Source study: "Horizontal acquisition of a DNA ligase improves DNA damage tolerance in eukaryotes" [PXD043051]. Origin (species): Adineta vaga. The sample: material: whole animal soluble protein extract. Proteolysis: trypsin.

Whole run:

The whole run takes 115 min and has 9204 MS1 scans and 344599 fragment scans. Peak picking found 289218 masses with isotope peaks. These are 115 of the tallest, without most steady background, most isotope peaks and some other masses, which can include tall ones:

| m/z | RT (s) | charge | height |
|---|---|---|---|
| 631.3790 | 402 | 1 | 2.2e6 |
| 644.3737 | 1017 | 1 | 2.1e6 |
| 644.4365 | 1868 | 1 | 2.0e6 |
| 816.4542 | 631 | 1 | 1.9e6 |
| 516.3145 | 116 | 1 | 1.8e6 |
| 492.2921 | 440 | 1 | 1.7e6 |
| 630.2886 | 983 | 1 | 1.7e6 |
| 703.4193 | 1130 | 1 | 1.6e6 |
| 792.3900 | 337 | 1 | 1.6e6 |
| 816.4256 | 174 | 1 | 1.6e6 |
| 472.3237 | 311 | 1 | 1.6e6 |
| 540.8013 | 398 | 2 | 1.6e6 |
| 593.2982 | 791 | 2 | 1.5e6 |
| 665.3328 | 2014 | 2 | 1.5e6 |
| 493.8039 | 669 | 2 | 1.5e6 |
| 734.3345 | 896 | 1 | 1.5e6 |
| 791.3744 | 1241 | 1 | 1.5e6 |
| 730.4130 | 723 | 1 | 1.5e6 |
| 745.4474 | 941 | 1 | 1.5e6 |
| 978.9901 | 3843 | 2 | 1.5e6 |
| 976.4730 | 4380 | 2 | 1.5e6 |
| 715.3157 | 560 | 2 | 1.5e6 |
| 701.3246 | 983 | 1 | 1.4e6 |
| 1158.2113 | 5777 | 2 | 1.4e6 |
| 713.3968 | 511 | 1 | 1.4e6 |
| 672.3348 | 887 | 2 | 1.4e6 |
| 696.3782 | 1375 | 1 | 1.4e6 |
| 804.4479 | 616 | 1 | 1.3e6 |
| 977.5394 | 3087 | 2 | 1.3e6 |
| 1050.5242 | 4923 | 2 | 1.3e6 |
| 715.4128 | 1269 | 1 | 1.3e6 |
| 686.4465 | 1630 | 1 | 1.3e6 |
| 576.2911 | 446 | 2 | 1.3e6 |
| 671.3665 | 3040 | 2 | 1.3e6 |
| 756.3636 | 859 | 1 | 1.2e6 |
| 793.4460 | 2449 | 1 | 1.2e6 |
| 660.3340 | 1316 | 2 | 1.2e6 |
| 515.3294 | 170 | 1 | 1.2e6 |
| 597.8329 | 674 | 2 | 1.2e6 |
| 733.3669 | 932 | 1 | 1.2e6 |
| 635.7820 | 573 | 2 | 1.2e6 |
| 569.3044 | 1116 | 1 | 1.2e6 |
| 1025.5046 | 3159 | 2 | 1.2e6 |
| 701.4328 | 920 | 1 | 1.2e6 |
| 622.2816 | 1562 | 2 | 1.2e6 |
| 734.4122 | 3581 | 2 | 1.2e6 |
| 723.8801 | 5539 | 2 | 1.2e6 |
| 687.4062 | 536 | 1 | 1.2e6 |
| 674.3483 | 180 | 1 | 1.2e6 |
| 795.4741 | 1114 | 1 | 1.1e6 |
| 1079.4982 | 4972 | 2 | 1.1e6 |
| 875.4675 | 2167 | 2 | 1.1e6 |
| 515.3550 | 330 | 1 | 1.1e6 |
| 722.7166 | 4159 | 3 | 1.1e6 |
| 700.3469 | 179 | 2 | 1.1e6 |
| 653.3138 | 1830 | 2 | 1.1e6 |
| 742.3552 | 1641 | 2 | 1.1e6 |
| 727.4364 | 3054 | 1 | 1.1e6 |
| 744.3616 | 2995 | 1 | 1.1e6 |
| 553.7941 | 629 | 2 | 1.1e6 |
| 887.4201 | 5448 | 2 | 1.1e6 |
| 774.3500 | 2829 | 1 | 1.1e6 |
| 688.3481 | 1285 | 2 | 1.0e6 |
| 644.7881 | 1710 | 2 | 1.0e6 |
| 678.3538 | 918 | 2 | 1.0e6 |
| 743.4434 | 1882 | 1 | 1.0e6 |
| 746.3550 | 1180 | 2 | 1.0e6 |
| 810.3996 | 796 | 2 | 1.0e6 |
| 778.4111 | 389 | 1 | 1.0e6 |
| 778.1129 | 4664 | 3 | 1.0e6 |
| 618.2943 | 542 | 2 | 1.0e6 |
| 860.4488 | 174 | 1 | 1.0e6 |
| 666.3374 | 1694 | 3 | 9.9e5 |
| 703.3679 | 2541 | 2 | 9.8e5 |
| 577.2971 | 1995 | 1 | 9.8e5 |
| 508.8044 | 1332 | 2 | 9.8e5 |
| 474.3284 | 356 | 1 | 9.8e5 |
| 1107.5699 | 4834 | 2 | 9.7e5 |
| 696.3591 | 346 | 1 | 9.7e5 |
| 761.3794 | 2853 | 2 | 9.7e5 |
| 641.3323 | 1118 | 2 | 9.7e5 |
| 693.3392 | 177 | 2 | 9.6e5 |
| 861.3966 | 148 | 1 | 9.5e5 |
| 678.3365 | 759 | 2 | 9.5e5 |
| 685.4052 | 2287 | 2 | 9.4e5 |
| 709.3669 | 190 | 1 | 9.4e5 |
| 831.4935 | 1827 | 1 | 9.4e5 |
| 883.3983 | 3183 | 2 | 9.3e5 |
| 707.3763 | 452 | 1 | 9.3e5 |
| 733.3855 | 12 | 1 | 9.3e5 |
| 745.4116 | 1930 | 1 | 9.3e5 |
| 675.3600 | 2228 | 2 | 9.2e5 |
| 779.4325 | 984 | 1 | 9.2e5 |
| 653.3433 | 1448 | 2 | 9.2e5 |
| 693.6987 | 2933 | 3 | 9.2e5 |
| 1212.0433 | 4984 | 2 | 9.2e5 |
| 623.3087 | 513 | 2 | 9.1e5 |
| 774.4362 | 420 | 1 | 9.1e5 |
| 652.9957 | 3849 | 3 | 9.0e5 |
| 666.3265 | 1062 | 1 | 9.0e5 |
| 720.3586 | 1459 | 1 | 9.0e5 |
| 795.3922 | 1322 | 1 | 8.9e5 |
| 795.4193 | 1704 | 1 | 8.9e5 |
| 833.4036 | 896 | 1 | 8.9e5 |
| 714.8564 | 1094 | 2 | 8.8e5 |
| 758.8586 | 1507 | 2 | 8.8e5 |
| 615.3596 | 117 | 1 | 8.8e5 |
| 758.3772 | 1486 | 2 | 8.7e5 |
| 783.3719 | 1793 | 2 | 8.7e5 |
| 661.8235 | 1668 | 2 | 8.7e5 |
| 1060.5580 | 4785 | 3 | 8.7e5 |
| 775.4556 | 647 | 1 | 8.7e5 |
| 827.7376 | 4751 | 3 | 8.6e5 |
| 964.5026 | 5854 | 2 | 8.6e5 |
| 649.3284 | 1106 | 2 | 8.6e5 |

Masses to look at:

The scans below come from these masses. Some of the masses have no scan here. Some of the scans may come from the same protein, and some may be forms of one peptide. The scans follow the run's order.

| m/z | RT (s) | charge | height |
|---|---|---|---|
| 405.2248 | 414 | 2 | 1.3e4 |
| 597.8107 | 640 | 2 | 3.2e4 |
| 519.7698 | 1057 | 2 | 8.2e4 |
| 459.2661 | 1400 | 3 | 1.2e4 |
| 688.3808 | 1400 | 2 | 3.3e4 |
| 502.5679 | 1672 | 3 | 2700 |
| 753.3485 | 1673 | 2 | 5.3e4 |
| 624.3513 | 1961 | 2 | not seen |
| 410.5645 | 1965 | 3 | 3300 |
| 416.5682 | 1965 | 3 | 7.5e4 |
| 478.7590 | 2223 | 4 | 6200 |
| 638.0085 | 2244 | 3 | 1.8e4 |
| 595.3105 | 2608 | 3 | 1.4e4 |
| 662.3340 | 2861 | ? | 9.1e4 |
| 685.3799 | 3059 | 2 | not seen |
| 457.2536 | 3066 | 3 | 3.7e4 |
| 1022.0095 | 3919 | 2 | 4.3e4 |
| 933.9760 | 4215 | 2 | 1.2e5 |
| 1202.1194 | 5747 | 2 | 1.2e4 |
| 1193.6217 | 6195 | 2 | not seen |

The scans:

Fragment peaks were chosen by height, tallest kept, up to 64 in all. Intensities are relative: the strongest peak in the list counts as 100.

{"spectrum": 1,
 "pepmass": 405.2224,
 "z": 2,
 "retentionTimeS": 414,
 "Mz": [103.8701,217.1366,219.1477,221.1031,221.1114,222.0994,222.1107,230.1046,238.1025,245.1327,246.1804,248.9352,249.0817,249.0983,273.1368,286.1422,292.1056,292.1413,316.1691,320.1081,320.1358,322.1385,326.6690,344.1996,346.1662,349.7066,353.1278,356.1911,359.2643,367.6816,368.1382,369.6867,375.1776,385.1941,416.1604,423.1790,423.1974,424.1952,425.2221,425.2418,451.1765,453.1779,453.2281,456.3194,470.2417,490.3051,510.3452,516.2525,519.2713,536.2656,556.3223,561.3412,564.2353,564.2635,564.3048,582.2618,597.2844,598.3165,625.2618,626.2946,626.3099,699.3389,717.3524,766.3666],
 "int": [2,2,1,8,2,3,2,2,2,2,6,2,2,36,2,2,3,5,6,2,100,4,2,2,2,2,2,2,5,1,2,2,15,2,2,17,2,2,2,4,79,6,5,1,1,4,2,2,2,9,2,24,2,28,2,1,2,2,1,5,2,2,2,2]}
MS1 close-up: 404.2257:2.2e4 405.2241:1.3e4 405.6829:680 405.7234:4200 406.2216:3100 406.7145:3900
Proposed sequence: [-18.0106]-EHAMLVK 90%
Protein: Tr-type G domain-containing protein (XAT740_LOCUS38802, A0A815S133, Adineta ricciae)
Matched peaks: int. ML-CO 217.14, a2 221.10, int. ML 245.13, y2 246.18, b2 249.10, a3 292.14, int. AML 316.17, b3 320.14, int. MLV 344.20, y6^2+ 349.71, y3 359.26, a4 423.18, b4 451.18, int. HAML 453.23, y4 490.31, a5 536.27, y5 561.34, b5 564.26

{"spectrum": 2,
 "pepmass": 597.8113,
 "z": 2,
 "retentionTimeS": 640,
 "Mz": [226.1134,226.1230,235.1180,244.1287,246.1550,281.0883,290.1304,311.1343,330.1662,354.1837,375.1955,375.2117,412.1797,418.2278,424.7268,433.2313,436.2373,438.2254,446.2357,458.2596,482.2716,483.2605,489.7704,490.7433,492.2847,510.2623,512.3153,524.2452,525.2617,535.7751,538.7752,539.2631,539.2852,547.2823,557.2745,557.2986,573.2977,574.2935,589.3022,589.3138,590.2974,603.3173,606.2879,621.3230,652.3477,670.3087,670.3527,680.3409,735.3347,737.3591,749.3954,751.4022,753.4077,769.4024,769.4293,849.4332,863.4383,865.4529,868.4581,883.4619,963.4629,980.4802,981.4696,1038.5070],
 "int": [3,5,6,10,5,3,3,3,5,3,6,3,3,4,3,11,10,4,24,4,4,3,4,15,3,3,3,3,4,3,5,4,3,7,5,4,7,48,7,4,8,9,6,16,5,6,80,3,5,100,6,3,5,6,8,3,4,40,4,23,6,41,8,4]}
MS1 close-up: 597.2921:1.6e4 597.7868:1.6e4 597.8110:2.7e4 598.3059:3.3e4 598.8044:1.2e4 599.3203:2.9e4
Proposed sequence: TLDKYQAEAR 99%
Protein: Tr-type G domain-containing protein (XAT740_LOCUS38802, A0A815S133, Adineta ricciae)
Matched peaks: int. DK 244.13, y2 246.16, b3 330.17, y3 375.20, y7^2+ 433.23, y4 446.24, b4 458.26, y8^2+ 490.74, y9-NH3^2+ 538.78, y9^2+ 547.28, y5-NH3 557.27, y5 574.29, prec-NH3^2+ 589.30, b5-H2O 603.32, b5 621.32, y6 737.36, y7 865.45, y8-NH3 963.46, y8 980.48

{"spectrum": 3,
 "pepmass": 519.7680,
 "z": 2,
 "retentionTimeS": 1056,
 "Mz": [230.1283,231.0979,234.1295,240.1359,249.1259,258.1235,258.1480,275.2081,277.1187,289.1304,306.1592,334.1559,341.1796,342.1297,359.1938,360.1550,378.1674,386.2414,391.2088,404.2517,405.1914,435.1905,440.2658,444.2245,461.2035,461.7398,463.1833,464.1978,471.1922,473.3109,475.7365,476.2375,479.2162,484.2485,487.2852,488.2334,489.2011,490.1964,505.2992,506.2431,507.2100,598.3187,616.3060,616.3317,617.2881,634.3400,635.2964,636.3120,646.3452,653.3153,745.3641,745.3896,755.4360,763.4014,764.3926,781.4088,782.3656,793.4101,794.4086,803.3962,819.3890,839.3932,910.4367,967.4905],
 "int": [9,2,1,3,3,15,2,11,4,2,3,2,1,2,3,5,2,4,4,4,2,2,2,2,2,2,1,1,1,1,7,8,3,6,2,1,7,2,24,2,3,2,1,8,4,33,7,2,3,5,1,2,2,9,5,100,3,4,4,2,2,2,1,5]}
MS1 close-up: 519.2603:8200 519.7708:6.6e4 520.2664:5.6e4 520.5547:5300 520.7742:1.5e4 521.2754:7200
Proposed sequence: AWFETEKK 99%
Protein: Tr-type G domain-containing protein (XAT740_LOCUS38802, A0A815S133, Adineta ricciae)
Matched peaks: a2 230.13, int. ET 231.10, int. FE-CO 249.13, b2 258.12, y2 275.21, int. FE 277.12, int. WF-CO 306.16, int. WF 334.16, int. TEK-H2O 341.18, int. TEK 359.19, int. FET-H2O 360.16, int. FET 378.17, y3-H2O 386.24, y6^2+ 391.21, y3 404.25, b3 405.19, y7-NH3^2+ 475.74, y7-NH3^2+ 13C 476.24, y7^2+ 484.25, y4-H2O 487.29, int. ETEK 488.23, y4 505.30, int. FETE 507.21, y5-H2O 616.33, y5 634.34, y6-H2O 763.40, y6 781.41, y7 967.49

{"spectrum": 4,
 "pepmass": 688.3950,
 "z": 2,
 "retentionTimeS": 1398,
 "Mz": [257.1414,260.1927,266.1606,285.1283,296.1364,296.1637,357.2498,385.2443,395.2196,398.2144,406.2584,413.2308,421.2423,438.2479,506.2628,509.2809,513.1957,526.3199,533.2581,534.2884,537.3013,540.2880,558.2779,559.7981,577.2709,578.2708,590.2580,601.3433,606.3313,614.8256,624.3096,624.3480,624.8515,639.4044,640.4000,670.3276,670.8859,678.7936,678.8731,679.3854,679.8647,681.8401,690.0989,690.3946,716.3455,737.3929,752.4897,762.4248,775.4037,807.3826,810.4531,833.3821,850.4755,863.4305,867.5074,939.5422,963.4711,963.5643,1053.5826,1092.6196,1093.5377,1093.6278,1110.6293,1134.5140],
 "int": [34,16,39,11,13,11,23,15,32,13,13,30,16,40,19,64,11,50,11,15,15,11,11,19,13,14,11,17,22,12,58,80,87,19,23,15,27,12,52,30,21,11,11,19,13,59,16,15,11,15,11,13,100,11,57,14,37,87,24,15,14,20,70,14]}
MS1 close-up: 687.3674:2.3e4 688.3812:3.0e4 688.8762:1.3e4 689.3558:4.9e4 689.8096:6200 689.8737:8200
Proposed sequence: KHFIILDAPGHK 99%
Protein: Tr-type G domain-containing protein (XAT740_LOCUS38802, A0A815S133, Adineta ricciae)
Matched peaks: b2 266.16, b3-H2O 395.22, b3 413.23, y4 438.25, y5 509.28, b4 526.32, b11-H2O^2+ 606.33, y6 624.31, y11^2+ 624.35, y11^2+ 13C 624.85, b5 639.40, prec-H2O^2+ 679.39, y7 737.39, b6 752.49, y8 850.48, b7 867.51, y9 963.56, b10 1092.62, b10 13C 1093.63, y10 1110.63

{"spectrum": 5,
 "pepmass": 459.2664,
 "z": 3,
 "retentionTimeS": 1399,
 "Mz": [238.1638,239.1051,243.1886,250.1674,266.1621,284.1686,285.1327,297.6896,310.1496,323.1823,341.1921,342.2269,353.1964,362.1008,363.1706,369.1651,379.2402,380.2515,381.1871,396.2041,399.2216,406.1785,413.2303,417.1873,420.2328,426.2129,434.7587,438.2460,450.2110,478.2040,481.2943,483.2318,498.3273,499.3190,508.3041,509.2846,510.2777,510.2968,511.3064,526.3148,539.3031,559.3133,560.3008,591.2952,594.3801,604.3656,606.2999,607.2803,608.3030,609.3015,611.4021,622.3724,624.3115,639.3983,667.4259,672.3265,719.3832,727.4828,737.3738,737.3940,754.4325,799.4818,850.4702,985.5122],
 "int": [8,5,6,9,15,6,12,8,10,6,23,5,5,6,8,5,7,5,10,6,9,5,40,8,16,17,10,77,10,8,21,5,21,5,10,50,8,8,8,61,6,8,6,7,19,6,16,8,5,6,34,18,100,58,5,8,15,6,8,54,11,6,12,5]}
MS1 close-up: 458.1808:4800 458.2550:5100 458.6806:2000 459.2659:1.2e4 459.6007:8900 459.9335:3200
Same neutral mass as scan 4, at another charge and at about the same time. Recurring here: scan 4's b2, b3, b4, b5, y4, y5, y6 and y7.
Proposed sequence: KHFIILDAPGHK 99%
Protein: Tr-type G domain-containing protein (XAT740_LOCUS38802, A0A815S133, Adineta ricciae)
Matched peaks: a2 238.16, b2 266.16, y2 284.17, int. HF 285.13, y3-H2O 323.18, y3 341.19, b3-NH3 396.20, b3 413.23, y4-H2O 420.23, y4 438.25, b4-H2O 508.30, y5 509.28, int. HFII 511.31, b4 526.31, y6-H2O 606.30, y6-NH3 607.28, a5 611.40, b5-NH3 622.37, y6 624.31, b5 639.40, y7-H2O 719.38, y7 737.39

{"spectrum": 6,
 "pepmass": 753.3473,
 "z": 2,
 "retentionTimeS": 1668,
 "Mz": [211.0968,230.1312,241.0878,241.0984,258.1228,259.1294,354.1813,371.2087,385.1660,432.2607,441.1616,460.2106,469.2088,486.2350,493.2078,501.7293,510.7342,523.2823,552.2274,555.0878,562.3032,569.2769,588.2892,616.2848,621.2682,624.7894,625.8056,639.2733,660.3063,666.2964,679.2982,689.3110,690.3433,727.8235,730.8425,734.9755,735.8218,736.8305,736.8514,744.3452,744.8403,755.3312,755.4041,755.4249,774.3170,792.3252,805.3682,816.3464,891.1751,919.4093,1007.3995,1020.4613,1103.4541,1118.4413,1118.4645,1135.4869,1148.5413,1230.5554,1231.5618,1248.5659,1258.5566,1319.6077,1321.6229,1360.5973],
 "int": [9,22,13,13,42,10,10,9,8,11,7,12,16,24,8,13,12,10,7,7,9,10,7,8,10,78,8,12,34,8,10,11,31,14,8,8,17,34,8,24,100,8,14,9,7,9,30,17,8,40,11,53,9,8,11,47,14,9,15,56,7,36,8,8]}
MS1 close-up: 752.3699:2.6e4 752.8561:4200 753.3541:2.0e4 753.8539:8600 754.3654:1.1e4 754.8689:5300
Proposed sequence: WALDTNDEEREK 99%
Protein: Tr-type G domain-containing protein (XAT740_LOCUS38802, A0A815S133, Adineta ricciae)
Matched peaks: a2 230.13, b2 258.12, y2-NH3 259.13, b3 371.21, y3 432.26, y7^2+ 460.21, b4 486.24, y8-H2O^2+ 501.73, y8^2+ 510.73, b5-H2O 569.28, y10^2+ 624.79, y11^2+ 660.31, y5 690.34, prec-H2O^2+ 744.35, prec-NH3^2+ 744.84, y6 805.37, b7 816.35, y7 919.41, y8 1020.46, y9-NH3 1118.46, y9 1135.49, y10 1248.57, y11 1319.61

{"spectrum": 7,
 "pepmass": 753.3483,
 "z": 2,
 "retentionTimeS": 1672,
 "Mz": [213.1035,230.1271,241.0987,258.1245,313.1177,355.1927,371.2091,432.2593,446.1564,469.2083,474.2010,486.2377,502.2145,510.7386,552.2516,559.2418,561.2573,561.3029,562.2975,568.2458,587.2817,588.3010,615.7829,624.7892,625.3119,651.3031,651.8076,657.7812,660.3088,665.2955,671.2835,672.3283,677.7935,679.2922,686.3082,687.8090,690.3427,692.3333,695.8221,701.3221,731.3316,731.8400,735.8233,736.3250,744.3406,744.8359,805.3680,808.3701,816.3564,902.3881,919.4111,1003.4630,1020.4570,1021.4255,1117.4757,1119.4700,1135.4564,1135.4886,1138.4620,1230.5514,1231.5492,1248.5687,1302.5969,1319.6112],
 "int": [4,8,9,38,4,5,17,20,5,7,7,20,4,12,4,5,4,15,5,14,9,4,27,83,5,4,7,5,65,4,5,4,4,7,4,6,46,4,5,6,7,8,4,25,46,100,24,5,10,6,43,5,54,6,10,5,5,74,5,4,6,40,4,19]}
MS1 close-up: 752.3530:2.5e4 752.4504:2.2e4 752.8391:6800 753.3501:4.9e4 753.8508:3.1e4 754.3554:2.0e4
Same precursor as scan 6 and at about the same time. Recurring here: scan 6's y7, y8, y8^2+, y9, y10, y10^2+, y11 and y11^2+.
Proposed sequence: WALDTNDEEREK 99%
Protein: Tr-type G domain-containing protein (XAT740_LOCUS38802, A0A815S133, Adineta ricciae)
Matched peaks: a2 230.13, b2 258.12, b3 371.21, y3 432.26, int. DTND 446.16, b4 486.24, y8-NH3^2+ 502.21, y8^2+ 510.74, y9-H2O^2+ 559.24, y4 561.30, y9^2+ 568.25, b5 587.28, b10^2+ 615.78, y10^2+ 624.79, y11-H2O^2+ 651.30, y11^2+ 660.31, b11-H2O^2+ 671.28, y5-H2O 672.33, y5 690.34, b6 701.32, prec-H2O^2+ 744.34, prec-NH3^2+ 744.84, y6 805.37, b7 816.36, y7-NH3 902.39, y7 919.41, y8 1020.46, y9-H2O 1117.48, y9 1135.49, b10 1230.55, y10-NH3 1231.55, y10 1248.57, y11-NH3 1302.60, y11 1319.61

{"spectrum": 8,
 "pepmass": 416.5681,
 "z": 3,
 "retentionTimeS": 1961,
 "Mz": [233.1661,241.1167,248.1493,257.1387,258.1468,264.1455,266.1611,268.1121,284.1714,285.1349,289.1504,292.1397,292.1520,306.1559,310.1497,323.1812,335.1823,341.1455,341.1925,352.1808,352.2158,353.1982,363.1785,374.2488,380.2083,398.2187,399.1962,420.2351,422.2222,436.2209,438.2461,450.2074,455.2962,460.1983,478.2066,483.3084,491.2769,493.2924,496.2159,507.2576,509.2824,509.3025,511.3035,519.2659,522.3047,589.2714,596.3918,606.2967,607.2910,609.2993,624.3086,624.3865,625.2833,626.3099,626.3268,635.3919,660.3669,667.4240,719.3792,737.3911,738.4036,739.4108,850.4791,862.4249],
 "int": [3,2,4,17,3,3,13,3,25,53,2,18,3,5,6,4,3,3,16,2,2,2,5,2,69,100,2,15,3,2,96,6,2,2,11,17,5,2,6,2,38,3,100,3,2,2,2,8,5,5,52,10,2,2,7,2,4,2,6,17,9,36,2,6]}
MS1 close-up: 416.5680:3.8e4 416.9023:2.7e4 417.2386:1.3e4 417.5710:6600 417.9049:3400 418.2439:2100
Against scan 4, the neutral mass is about 128.09 Da lighter. Shared peaks include that scan's y4, y5, y6, y7 and y8. Shifted by that mass: scan 4's b3 to 285.13 (b2 here), b4 to 398.22 (b3 here), b5 to 511.30 (b4 here), b6 to 624.39 (b5 here), b7 to 739.41 (b6 here).
Proposed sequence: HFIILDAPGHK 99%
Protein: Tr-type G domain-containing protein (XAT740_LOCUS38802, A0A815S133, Adineta ricciae)
Matched peaks: a2 257.14, y2-H2O 266.16, y2 284.17, b2 285.13, int. PGH 292.14, y3-H2O 323.18, int. DAPG 341.15, y3 341.19, int. APGH 363.18, b3-H2O 380.21, b3 398.22, y4-H2O 420.24, y4 438.25, a4 483.31, b4-H2O 493.29, y5 509.28, b4 511.30, a5 596.39, y6-H2O 606.30, y6 624.31, b5 624.39, y7-H2O 719.38, y7 737.39, b6 739.41, y8 850.48

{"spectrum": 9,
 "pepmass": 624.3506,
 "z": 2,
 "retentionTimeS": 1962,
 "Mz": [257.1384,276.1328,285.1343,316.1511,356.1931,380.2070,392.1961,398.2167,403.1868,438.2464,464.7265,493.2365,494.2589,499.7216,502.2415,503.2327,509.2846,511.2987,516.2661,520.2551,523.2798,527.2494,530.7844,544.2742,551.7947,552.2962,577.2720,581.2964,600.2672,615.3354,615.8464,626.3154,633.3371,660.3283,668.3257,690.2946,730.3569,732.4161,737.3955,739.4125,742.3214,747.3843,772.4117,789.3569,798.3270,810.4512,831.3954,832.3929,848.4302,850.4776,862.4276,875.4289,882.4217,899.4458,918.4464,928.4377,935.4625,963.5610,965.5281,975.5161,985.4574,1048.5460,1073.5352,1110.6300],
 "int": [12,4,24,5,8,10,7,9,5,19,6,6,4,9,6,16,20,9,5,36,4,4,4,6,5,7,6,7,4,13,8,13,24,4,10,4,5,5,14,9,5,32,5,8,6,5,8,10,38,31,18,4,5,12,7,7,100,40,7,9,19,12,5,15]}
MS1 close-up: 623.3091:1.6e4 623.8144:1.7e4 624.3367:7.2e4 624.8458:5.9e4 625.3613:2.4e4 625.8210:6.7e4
The same neutral mass as scan 8, at another charge and at about the same time. Shared peaks include that scan's b2, b3, b4, b6, y4, y5, y7 and y8.
Proposed sequence: HFIILDAPGHK 99%
Protein: Tr-type G domain-containing protein (XAT740_LOCUS38802, A0A815S133, Adineta ricciae)
Matched peaks: a2 257.14, b2 285.13, b3-H2O 380.21, b3 398.22, y4 438.25, y5 509.28, b4 511.30, y7 737.40, b6 739.41, b7 810.45, y8 850.48, y9 963.56, y10 1110.63

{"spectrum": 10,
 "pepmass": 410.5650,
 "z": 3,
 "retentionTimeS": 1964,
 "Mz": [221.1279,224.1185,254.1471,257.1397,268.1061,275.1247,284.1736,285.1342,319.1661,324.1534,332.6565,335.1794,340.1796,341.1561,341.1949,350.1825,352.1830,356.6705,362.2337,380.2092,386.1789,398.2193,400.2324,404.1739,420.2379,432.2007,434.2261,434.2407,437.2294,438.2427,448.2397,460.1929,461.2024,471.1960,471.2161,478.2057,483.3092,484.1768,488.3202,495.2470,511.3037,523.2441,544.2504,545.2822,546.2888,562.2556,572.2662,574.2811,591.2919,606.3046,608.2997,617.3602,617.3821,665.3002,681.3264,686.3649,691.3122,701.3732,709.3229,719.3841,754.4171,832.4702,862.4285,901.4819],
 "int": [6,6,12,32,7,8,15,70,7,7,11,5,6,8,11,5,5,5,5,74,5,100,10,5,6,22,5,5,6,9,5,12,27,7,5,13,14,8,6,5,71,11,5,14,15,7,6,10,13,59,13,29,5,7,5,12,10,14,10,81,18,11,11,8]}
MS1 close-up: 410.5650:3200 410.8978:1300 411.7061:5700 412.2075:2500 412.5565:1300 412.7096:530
Against scan 8, the neutral mass is about 18.01 Da lighter. Recurring here: scan 8's b2, b3, b4, y2, y3 and y4. Moved by the same mass: that scan's y6 to 606.30, y7 to 719.38, y8 to 832.47.
Proposed sequence: HFIILD[-18.0106]APGHK 85%
Protein: Tr-type G domain-containing protein (XAT740_LOCUS38802, A0A815S133, Adineta ricciae)
Matched peaks: a2 257.14, y2 284.17, b2 285.13, y3 341.19, b3-H2O 380.21, b3 398.22, y4-H2O 420.24, y4 438.24, a4 483.31, b4 511.30, y6 606.30, y7-H2O 701.37, y7 719.38, y8 832.47

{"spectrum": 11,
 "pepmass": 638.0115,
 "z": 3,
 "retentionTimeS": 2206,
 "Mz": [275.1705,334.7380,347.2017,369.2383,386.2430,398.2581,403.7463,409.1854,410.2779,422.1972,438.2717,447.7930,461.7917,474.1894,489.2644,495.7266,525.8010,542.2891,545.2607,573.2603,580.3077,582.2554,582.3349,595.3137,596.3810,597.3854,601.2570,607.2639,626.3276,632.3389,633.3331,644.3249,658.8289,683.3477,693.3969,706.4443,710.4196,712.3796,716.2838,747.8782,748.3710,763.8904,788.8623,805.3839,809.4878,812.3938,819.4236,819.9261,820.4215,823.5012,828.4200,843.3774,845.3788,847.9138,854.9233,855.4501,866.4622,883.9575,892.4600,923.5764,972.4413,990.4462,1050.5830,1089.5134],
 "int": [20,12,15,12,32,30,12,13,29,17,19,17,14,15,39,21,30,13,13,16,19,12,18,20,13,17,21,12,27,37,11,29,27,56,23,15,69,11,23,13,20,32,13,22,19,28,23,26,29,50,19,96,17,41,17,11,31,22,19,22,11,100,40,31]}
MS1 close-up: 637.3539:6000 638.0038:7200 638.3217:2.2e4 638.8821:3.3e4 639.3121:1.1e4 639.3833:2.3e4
Proposed sequence: KKEPLNIVFC[+57.0215]GHVDAGK 99%
Protein: a variant or close relative of Tr-type G domain-containing protein (XAT740_LOCUS38802, A0A815S133, Adineta ricciae)
Matched peaks: y3 275.17, b6-NH3^2+ 347.20, b3 386.24, b7-NH3^2+ 403.75, int. GHVD 409.19, y8^2+ 422.20, int. PLNI 438.27, b8^2+ 461.79, y5 489.26, y9^2+ 495.73, y10^2+ 545.26, y16^3+ 595.31, b5 596.38, y6 626.33, prec-NH3^3+ 632.34, y12^2+ 658.83, y7 683.35, b6-NH3 693.40, b6 710.42, b12^2+ 712.38, y14^2+ 763.89, b14^2+ 819.42, b14^2+ 13C 819.93, b14^2+ 13C2 820.42, b7 823.50, y15^2+ 828.42, y8 843.38, y16-NH3^2+ 883.96, y16^2+ 892.46, y9-H2O 972.44, y9 990.45, y10 1089.51

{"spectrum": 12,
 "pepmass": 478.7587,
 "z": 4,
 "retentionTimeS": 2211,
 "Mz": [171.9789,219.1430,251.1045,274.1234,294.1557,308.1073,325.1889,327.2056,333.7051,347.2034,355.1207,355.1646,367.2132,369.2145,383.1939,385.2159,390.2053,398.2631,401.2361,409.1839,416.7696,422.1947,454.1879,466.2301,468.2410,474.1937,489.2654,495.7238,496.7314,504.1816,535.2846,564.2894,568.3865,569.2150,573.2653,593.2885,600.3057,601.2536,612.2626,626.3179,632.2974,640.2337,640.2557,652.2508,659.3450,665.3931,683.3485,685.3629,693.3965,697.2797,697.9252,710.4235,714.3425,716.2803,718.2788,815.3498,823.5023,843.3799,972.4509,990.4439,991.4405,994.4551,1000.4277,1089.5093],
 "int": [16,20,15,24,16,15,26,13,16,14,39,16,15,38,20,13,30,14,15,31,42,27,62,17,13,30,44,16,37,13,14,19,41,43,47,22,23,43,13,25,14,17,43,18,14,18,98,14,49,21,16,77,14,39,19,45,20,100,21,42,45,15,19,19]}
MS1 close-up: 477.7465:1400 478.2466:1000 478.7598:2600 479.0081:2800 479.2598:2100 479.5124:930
Same neutral mass as scan 11, at another charge and at about the same time. Recurring here: that scan's y5, y6, y7, y8, y8^2+, y9, y9^2+ and y10.
Proposed sequence: KKEPLNIVFC[+57.0215]GHVDAGK 99%
Protein: a variant or close relative of Tr-type G domain-containing protein (XAT740_LOCUS38802, A0A815S133, Adineta ricciae)
Matched peaks: int. GHV 294.16, int. PLN 325.19, b6-NH3^2+ 347.20, int. C[+57.0215]GH 355.12, b3-NH3 369.21, y4 390.21, int. GHVD 409.18, y8^2+ 422.19, int. C[+57.0215]GHV 454.19, y5 489.27, y9^2+ 495.72, y11-NH3^2+ 593.29, y6 626.32, y7 683.35, b6-NH3 693.40, b6 710.42, b7 823.50, y8 843.38, y9-H2O 972.45, y9 990.44, y9 13C 991.44, y10 1089.51

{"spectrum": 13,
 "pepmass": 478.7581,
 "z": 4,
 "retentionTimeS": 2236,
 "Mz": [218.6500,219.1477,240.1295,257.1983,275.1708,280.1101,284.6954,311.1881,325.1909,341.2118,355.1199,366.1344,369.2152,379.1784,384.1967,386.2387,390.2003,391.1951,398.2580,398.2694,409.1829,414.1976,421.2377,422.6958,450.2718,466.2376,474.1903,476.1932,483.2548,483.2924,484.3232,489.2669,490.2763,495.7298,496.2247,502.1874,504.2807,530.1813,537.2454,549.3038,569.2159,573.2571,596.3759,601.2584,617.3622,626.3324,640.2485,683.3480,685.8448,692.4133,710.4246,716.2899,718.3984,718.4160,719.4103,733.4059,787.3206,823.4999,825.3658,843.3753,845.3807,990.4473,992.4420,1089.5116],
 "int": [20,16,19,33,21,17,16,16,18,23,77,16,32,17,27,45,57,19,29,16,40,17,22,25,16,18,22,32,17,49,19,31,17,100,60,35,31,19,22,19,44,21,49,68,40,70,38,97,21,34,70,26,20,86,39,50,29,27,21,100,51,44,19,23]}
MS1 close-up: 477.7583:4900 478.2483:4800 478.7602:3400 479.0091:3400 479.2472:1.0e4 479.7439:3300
The same precursor as scan 12 and at about the same time. Recurring here: that scan's y4, y5, y6, y7, y8, y9, y9^2+ and y10.
Proposed sequence: KKEPLNIVFC[+57.0215]GHVDAGK 99%
Protein: a variant or close relative of Tr-type G domain-containing protein (XAT740_LOCUS38802, A0A815S133, Adineta ricciae)
Matched peaks: b2 257.20, y3 275.17, int. C[+57.0215]GH 355.12, b3-NH3 369.22, b3 386.24, y4 390.20, int. GHVD 409.18, b4 483.29, y5 489.27, y9^2+ 495.73, int. FC[+57.0215]GH 502.19, b5 596.38, y6 626.33, y7 683.35, b6-H2O 692.41, b6 710.42, b7 823.50, y8-H2O 825.37, y8 843.38, y9 990.45, y10 1089.51

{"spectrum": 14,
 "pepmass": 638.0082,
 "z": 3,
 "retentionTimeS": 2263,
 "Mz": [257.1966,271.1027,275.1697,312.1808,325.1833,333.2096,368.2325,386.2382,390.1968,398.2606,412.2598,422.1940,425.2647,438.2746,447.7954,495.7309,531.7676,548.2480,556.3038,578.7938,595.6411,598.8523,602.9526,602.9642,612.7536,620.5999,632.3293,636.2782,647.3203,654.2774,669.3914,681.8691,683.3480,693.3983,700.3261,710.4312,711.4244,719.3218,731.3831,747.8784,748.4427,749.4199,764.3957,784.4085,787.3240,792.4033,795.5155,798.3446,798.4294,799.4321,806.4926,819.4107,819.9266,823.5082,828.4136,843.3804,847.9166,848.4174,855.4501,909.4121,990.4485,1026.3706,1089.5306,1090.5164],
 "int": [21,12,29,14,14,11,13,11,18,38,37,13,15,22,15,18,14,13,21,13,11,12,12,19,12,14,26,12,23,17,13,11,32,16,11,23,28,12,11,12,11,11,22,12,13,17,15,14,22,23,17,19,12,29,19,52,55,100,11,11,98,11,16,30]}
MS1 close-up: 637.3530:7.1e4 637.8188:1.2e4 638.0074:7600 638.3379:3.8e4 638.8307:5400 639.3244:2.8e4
Same neutral mass as scan 13, at another charge and at about the same time. The peaks in common include scan 13's b7, y3, y4, y7, y8, y9, y9^2+ and y10.
Proposed sequence: KKEPLNIVFC[+57.0215]GHVDAGK 99%
Protein: a variant or close relative of Tr-type G domain-containing protein (XAT740_LOCUS38802, A0A815S133, Adineta ricciae)
Matched peaks: b2 257.20, y3 275.17, b3-H2O 368.23, b3 386.24, y4 390.20, b7^2+ 412.26, y8^2+ 422.19, int. PLNI 438.27, y9^2+ 495.73, prec-NH3^3+ 632.33, y7 683.35, b6-NH3 693.40, b6 710.43, a7 795.52, b7-NH3 806.49, b14^2+ 819.41, b7 823.51, y15^2+ 828.41, y8 843.38, y9 990.45, y10 1089.53
Further peaks fit a co-eluting peptide: SEGGSSIHDGSVELMLHR, 3+, precursor 637.64. Ions: y2 312.18, y3 425.26, y4 556.30, y5 669.39, y6 798.43

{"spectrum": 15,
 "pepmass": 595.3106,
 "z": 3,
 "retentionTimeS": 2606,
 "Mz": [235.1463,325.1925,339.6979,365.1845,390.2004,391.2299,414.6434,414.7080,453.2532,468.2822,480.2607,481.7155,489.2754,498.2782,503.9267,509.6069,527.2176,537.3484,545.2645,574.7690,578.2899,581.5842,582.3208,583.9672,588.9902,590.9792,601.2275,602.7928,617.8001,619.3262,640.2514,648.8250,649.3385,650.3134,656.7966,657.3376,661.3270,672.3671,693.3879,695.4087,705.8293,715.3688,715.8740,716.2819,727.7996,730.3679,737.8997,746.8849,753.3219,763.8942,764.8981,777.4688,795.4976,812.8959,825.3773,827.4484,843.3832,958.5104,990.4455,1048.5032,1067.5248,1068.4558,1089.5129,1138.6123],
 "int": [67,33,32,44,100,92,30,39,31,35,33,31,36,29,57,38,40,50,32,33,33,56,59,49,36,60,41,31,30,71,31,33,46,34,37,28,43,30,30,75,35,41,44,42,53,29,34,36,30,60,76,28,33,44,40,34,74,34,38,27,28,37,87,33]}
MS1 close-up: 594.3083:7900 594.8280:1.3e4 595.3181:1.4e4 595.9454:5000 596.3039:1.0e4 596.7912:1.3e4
Compared with scan 14, the neutral mass is about 128.09 Da lighter. Recurring here: scan 14's y4, y8, y9 and y10. Moved by the same mass: scan 14's b7 to 695.41 (b6 here).
Proposed sequence: KEPLNIVFC[+57.0215]GHVDAGK 99%
Protein: a variant or close relative of Tr-type G domain-containing protein (XAT740_LOCUS38802, A0A815S133, Adineta ricciae)
Matched peaks: b6-NH3^2+ 339.70, y4 390.20, b4 468.28, y5 489.28, y10^2+ 545.26, b5 582.32, y12-NH3^2+ 650.31, b6 695.41, y13^2+ 715.37, y13^2+ 13C 715.87, y14^2+ 763.89, y8-H2O 825.38, y8 843.38, y9 990.45, y10 1089.51

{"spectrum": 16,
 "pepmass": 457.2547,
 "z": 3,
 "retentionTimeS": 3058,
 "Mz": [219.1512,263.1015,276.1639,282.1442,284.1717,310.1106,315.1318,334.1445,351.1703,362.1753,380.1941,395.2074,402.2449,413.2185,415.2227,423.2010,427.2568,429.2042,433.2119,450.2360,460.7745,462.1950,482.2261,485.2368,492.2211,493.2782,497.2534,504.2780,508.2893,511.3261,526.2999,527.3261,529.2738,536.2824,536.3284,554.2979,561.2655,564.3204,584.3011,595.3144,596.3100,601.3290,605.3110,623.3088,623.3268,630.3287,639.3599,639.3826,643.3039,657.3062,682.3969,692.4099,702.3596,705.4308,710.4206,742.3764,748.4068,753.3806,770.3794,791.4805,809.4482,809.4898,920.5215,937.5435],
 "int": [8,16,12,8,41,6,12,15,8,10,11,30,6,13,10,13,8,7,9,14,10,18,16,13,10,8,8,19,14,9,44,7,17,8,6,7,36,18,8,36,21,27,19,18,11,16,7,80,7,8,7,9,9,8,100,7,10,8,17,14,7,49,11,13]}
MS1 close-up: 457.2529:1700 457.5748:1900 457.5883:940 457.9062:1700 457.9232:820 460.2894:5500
Proposed sequence: VFDAQVAIIEHK 99%
Protein: a variant or close relative of Tr-type G domain-containing protein (XAT740_LOCUS38802, A0A815S133, Adineta ricciae)
Matched peaks: a2 219.15, int. FD 263.10, y2 284.17, int. DAQ 315.13, b3 362.18, int. IEH 380.19, y3-H2O 395.21, y3 413.22, int. AIIE 427.26, b4 433.21, int. IIEH 493.28, y4-H2O 508.29, y4 526.30, b5 561.27, y5 639.38, b6-NH3 643.30, y6-H2O 692.41, y6 710.42, y7-H2O 791.48, y7 809.49, y8-NH3 920.52, y8 937.54

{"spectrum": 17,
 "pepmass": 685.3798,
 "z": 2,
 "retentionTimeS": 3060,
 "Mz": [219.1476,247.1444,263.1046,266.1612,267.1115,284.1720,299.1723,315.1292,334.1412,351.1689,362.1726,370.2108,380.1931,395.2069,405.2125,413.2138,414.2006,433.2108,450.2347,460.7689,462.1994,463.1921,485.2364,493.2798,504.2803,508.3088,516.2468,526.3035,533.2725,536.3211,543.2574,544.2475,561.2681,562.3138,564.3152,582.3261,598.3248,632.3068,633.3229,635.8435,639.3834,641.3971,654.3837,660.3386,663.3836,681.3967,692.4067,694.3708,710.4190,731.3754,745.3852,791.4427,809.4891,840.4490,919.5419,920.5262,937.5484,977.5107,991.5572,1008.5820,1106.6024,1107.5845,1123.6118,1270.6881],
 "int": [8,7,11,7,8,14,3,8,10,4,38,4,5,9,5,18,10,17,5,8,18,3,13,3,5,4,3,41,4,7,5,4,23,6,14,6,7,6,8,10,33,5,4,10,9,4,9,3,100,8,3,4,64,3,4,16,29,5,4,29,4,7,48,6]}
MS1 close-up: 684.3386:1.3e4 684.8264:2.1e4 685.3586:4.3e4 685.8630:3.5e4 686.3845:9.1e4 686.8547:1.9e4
The same neutral mass as scan 16, at another charge and at about the same time. The peaks in common include that scan's b5, y2, y3, y4, y5, y6, y7 and y8.
Proposed sequence: VFDAQVAIIEHK 99%
Protein: a variant or close relative of Tr-type G domain-containing protein (XAT740_LOCUS38802, A0A815S133, Adineta ricciae)
Matched peaks: a2 219.15, b2 247.14, int. FD 263.10, y2-H2O 266.16, int. EH 267.11, y2 284.17, int. AQV 299.17, int. DAQ 315.13, int. FDA 334.14, b3 362.17, int. AQVA 370.21, int. IEH 380.19, y3-H2O 395.21, a4 405.21, y3 413.21, int. DAQV 414.20, b4 433.21, y8-NH3^2+ 460.77, int. FDAQ 462.20, int. IIEH 493.28, y4 526.30, a5 533.27, b5-H2O 543.26, b5-NH3 544.25, b5 561.27, y10^2+ 562.31, y11^2+ 635.84, y5 639.38, b6 660.34, y6-H2O 692.41, y6 710.42, b7 731.38, y7 809.49, y8-H2O 919.54, y8-NH3 920.53, y8 937.55, y9-NH3 991.56, y9 1008.58, y10-NH3 1106.60, y10 1123.61, y11 1270.69

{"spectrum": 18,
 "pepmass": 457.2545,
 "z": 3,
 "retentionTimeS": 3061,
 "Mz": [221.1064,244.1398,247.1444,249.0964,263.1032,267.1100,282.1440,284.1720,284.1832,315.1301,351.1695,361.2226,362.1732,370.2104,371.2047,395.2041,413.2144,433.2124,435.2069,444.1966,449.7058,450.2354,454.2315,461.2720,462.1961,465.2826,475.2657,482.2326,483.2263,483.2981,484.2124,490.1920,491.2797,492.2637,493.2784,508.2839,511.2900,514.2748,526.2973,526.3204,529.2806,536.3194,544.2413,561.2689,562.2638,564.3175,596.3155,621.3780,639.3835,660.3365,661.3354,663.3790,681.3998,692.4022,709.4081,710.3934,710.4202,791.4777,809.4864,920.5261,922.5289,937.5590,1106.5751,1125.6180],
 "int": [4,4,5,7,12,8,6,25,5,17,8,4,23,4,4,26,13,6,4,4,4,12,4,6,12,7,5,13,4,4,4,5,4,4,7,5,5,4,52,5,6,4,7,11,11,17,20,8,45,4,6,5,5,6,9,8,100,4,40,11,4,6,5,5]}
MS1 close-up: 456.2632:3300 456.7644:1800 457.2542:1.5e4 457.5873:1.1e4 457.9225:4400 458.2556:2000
Same precursor as scan 16 and at about the same time. Recurring here: scan 16's b5, y2, y3, y4, y5, y6, y7 and y8.
Proposed sequence: VFDAQVAIIEHK 99%
Protein: a variant or close relative of Tr-type G domain-containing protein (XAT740_LOCUS38802, A0A815S133, Adineta ricciae)
Matched peaks: b2 247.14, int. EH-H2O 249.10, int. FD 263.10, int. EH 267.11, y2 284.17, int. DAQ 315.13, b3 362.17, int. AQVA 370.21, y3-H2O 395.20, y3 413.21, b4 433.21, int. FDAQ 462.20, int. IIEH 493.28, y4-H2O 508.28, y4 526.30, b5-NH3 544.24, b5 561.27, y5-H2O 621.38, y5 639.38, b6 660.34, y6-H2O 692.40, y6 710.42, y7-H2O 791.48, y7 809.49, y8-NH3 920.53, y8 937.56, y10-NH3 1106.58

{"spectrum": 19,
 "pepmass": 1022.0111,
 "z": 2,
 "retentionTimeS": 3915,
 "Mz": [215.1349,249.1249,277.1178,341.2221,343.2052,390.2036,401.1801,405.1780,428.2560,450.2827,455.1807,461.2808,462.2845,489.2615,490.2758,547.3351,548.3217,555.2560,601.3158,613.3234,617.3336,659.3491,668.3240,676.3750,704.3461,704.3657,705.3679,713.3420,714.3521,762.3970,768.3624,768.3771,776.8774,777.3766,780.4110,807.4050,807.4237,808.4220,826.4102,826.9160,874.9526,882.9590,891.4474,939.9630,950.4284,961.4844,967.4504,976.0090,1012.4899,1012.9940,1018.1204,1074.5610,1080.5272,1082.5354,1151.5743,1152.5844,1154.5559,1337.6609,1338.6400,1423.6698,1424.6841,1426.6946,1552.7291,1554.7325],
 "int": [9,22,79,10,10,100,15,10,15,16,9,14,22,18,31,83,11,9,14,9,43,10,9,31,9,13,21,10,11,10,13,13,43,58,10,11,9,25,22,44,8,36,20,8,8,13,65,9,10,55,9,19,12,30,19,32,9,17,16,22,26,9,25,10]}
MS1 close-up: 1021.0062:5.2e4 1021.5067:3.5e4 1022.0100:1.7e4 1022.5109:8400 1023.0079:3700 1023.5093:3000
Proposed sequence: FELSQTGQAIC[+57.0215]MEPFKR as its M+1 isotope 85%
Protein: a variant or close relative of Tr-type G domain-containing protein (XAT740_LOCUS38802, A0A815S133, Adineta ricciae)
Matched peaks: a2 249.12, b2 277.12, b3 390.20, y3 450.28, y4 547.34, y5-NH3 659.35, y5 676.38, y6 807.42, y6 13C 808.42, y7-NH3 950.43, y7 967.45, prec-H2O^2+ 1012.49, prec-NH3^2+ 1012.99, y8 1080.53, y9 1151.57, y9 13C 1152.58

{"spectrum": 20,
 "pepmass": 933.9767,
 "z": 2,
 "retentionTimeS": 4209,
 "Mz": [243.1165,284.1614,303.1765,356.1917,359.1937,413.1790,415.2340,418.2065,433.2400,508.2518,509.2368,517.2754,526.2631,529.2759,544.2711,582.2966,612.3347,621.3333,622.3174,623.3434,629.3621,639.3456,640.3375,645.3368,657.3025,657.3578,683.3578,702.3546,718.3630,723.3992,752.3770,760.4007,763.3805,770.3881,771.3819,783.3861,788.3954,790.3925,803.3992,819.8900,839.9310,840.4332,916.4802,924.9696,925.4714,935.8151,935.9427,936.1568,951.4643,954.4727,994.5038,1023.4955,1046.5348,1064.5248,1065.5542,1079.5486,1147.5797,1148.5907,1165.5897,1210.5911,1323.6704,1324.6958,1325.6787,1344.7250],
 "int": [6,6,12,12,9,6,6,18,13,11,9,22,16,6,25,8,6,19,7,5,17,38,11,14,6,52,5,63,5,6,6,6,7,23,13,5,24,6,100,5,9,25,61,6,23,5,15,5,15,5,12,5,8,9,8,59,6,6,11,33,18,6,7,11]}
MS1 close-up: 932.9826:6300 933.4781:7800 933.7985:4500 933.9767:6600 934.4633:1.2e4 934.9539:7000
Proposed sequence: STIGGQLMYLTGQVDQR 99%
Protein: Tr-type G domain-containing protein (XAT740_LOCUS38802, A0A815S133, Adineta ricciae)
Matched peaks: b3-H2O 284.16, y2 303.18, int. IGGQ 356.19, b4 359.19, y3 418.21, y4 517.28, b6-H2O 526.26, b6 544.27, a7 629.36, b7-H2O 639.35, b7-NH3 640.34, y5 645.34, b7 657.36, y6 702.35, a8 760.40, b8-H2O 770.39, b8-NH3 771.38, y14^2+ 783.39, b8 788.40, y7 803.40, y15^2+ 839.93, y8 916.48, prec-H2O^2+ 924.97, prec-NH3^2+ 925.47, b9 951.46, b10-H2O 1046.53, b10 1064.52, y9 1079.55, b11-H2O 1147.58, b11-H2O 13C 1148.59, b11 1165.59, y10 1210.59, y11 1323.67

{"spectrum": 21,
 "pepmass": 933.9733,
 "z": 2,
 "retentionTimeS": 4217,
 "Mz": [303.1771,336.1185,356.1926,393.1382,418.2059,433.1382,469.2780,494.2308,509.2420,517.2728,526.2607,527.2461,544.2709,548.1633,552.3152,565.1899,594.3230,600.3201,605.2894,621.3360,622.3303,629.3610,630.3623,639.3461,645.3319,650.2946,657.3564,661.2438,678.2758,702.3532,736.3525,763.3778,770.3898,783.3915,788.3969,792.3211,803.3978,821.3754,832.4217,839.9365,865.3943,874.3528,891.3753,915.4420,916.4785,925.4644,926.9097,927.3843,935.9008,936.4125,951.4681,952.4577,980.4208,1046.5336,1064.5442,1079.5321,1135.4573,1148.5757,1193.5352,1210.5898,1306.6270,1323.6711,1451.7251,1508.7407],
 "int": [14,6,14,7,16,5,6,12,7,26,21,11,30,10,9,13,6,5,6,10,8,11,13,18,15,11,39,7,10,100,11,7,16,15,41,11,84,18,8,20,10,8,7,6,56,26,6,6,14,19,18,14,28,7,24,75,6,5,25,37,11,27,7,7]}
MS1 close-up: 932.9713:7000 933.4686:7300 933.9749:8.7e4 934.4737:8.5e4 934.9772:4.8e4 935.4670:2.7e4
Same precursor as scan 20 and at about the same time. Shared peaks include that scan's y5, y6, y7, y8, y10, y11, y14^2+ and y15^2+.
Proposed sequence: STIGGQLMYLTGQVDQR 99%
Protein: Tr-type G domain-containing protein (XAT740_LOCUS38802, A0A815S133, Adineta ricciae)
Matched peaks: y2 303.18, int. IGGQ 356.19, y3 418.21, int. MYLT 509.24, y4 517.27, b6-H2O 526.26, b6-NH3 527.25, b6 544.27, a7 629.36, b7-H2O 639.35, y5 645.33, b7 657.36, y6 702.35, b8-H2O 770.39, y14^2+ 783.39, b8 788.40, y7 803.40, y15^2+ 839.94, y8 916.48, prec-NH3^2+ 925.46, b9 951.47, b10-H2O 1046.53, b10 1064.54, b11-NH3 1148.58, y10 1210.59, y11 1323.67, y12 1451.73, y13 1508.74

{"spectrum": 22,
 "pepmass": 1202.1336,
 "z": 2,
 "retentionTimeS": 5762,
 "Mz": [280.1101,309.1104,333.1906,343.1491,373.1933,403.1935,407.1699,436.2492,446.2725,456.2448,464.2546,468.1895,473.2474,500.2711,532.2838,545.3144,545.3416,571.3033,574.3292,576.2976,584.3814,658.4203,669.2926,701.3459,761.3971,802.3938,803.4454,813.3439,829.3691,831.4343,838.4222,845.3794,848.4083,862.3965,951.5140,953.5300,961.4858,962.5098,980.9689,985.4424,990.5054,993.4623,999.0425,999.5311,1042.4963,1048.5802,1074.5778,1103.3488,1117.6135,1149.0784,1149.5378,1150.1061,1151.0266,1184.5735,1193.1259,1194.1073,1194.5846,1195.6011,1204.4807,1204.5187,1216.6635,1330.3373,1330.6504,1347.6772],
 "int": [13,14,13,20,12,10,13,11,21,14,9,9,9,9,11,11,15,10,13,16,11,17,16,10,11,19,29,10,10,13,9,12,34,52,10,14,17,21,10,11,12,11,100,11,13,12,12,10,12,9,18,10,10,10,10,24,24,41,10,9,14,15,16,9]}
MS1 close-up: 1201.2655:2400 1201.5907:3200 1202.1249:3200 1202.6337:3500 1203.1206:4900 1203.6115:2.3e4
Proposed sequence: C[+57.0215]FVPNMIGGASQADIAILVISAR 90%
Protein: Tr-type G domain-containing protein (XAT740_LOCUS38802, A0A815S133, Adineta ricciae)
Matched peaks: a2 280.11, y3 333.19, b3 407.17, y4 446.27, y5 545.34, y6 658.42, b7-NH3 845.38, b7 862.40, y20^2+ 999.04, y21^2+ 1048.58, prec-H2O^2+ 1193.13

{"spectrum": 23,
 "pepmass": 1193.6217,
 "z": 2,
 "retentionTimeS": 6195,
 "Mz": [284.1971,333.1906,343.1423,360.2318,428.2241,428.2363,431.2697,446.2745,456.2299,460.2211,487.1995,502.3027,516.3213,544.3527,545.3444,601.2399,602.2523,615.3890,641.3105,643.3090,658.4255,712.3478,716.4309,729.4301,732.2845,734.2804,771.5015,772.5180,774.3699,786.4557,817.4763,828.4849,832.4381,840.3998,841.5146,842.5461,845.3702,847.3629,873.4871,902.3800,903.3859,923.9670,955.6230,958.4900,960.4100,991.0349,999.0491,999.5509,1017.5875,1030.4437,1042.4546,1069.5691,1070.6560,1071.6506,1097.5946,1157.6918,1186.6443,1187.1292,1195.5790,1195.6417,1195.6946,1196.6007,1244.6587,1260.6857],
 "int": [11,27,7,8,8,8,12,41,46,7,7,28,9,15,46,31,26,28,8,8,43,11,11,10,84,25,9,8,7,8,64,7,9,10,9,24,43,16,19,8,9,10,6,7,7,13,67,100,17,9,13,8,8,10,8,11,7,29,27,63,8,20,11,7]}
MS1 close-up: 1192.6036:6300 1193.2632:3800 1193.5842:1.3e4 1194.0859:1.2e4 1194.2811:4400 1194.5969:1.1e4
Relative to scan 22, the neutral mass is about 17.02 Da lighter. The peaks in common include scan 22's y3, y4, y5, y6 and y20^2+. Shifted by that mass: scan 22's b7 to 845.37.
Proposed sequence: C[+39.9949]FVPNMIGGASQADIAILVISAR 70%
Protein: Tr-type G domain-containing protein (XAT740_LOCUS38802, A0A815S133, Adineta ricciae), if the peptide is right
Matched peaks: y3 333.19, int. PNM 343.14, y4 446.27, int. PNMI 456.23, b4 487.20, y5 545.34, b5 601.24, y6 658.43, b6 732.28, y7 771.50, y8 842.55, b7 845.37, b8 902.38, b8 13C 903.39, y9 955.62, y20^2+ 999.05, y20^2+ 13C 999.55, b10 1030.44, y10 1070.66, y10 13C 1071.65

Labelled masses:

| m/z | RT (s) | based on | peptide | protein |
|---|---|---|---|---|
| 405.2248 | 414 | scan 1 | [-18.0106]-EHAMLVK | Tr-type G domain-containing protein (A0A815S133) |
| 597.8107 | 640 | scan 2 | TLDKYQAEAR | Tr-type G domain-containing protein (A0A815S133) |
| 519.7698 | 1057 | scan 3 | AWFETEKK | Tr-type G domain-containing protein (A0A815S133) |
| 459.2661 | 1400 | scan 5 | KHFIILDAPGHK | Tr-type G domain-containing protein (A0A815S133) |
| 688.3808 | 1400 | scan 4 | KHFIILDAPGHK | Tr-type G domain-containing protein (A0A815S133) |
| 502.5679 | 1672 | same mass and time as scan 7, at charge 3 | WALDTNDEEREK | Tr-type G domain-containing protein (A0A815S133) |
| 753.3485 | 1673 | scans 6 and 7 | WALDTNDEEREK | Tr-type G domain-containing protein (A0A815S133) |
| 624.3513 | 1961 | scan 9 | HFIILDAPGHK | Tr-type G domain-containing protein (A0A815S133) |
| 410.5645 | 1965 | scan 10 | HFIILD[-18.0106]APGHK | Tr-type G domain-containing protein (A0A815S133) |
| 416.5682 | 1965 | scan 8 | HFIILDAPGHK | Tr-type G domain-containing protein (A0A815S133) |
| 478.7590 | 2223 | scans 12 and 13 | KKEPLNIVFC[+57.0215]GHVDAGK | a variant or close relative of Tr-type G domain-containing protein (A0A815S133) |
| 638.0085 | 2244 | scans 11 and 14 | KKEPLNIVFC[+57.0215]GHVDAGK | a variant or close relative of Tr-type G domain-containing protein (A0A815S133) |
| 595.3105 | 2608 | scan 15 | KEPLNIVFC[+57.0215]GHVDAGK | a variant or close relative of Tr-type G domain-containing protein (A0A815S133) |
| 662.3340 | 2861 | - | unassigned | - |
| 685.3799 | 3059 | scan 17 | VFDAQVAIIEHK | a variant or close relative of Tr-type G domain-containing protein (A0A815S133) |
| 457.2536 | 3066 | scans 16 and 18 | VFDAQVAIIEHK | a variant or close relative of Tr-type G domain-containing protein (A0A815S133) |
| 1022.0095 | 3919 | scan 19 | FELSQTGQAIC[+57.0215]MEPFKR as its M+1 isotope | a variant or close relative of Tr-type G domain-containing protein (A0A815S133) |
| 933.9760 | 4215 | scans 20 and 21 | STIGGQLMYLTGQVDQR | Tr-type G domain-containing protein (A0A815S133) |
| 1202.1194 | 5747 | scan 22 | C[+57.0215]FVPNMIGGASQADIAILVISAR | Tr-type G domain-containing protein (A0A815S133) |
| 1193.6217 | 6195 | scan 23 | C[+39.9949]FVPNMIGGASQADIAILVISAR (uncertain) | Tr-type G domain-containing protein (A0A815S133), if the peptide is right |

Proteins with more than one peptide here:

- Scans 1, 2, 3, 4, 5, 6, 7, 8, 9, 10, 11, 12, 13, 14, 15, 16, 17, 18, 19, 20, 21 and 22: 12 peptides of Tr-type G domain-containing protein (XAT740_LOCUS38802, A0A815S133, Adineta ricciae) or of its close relatives. Scan 23 may belong here too.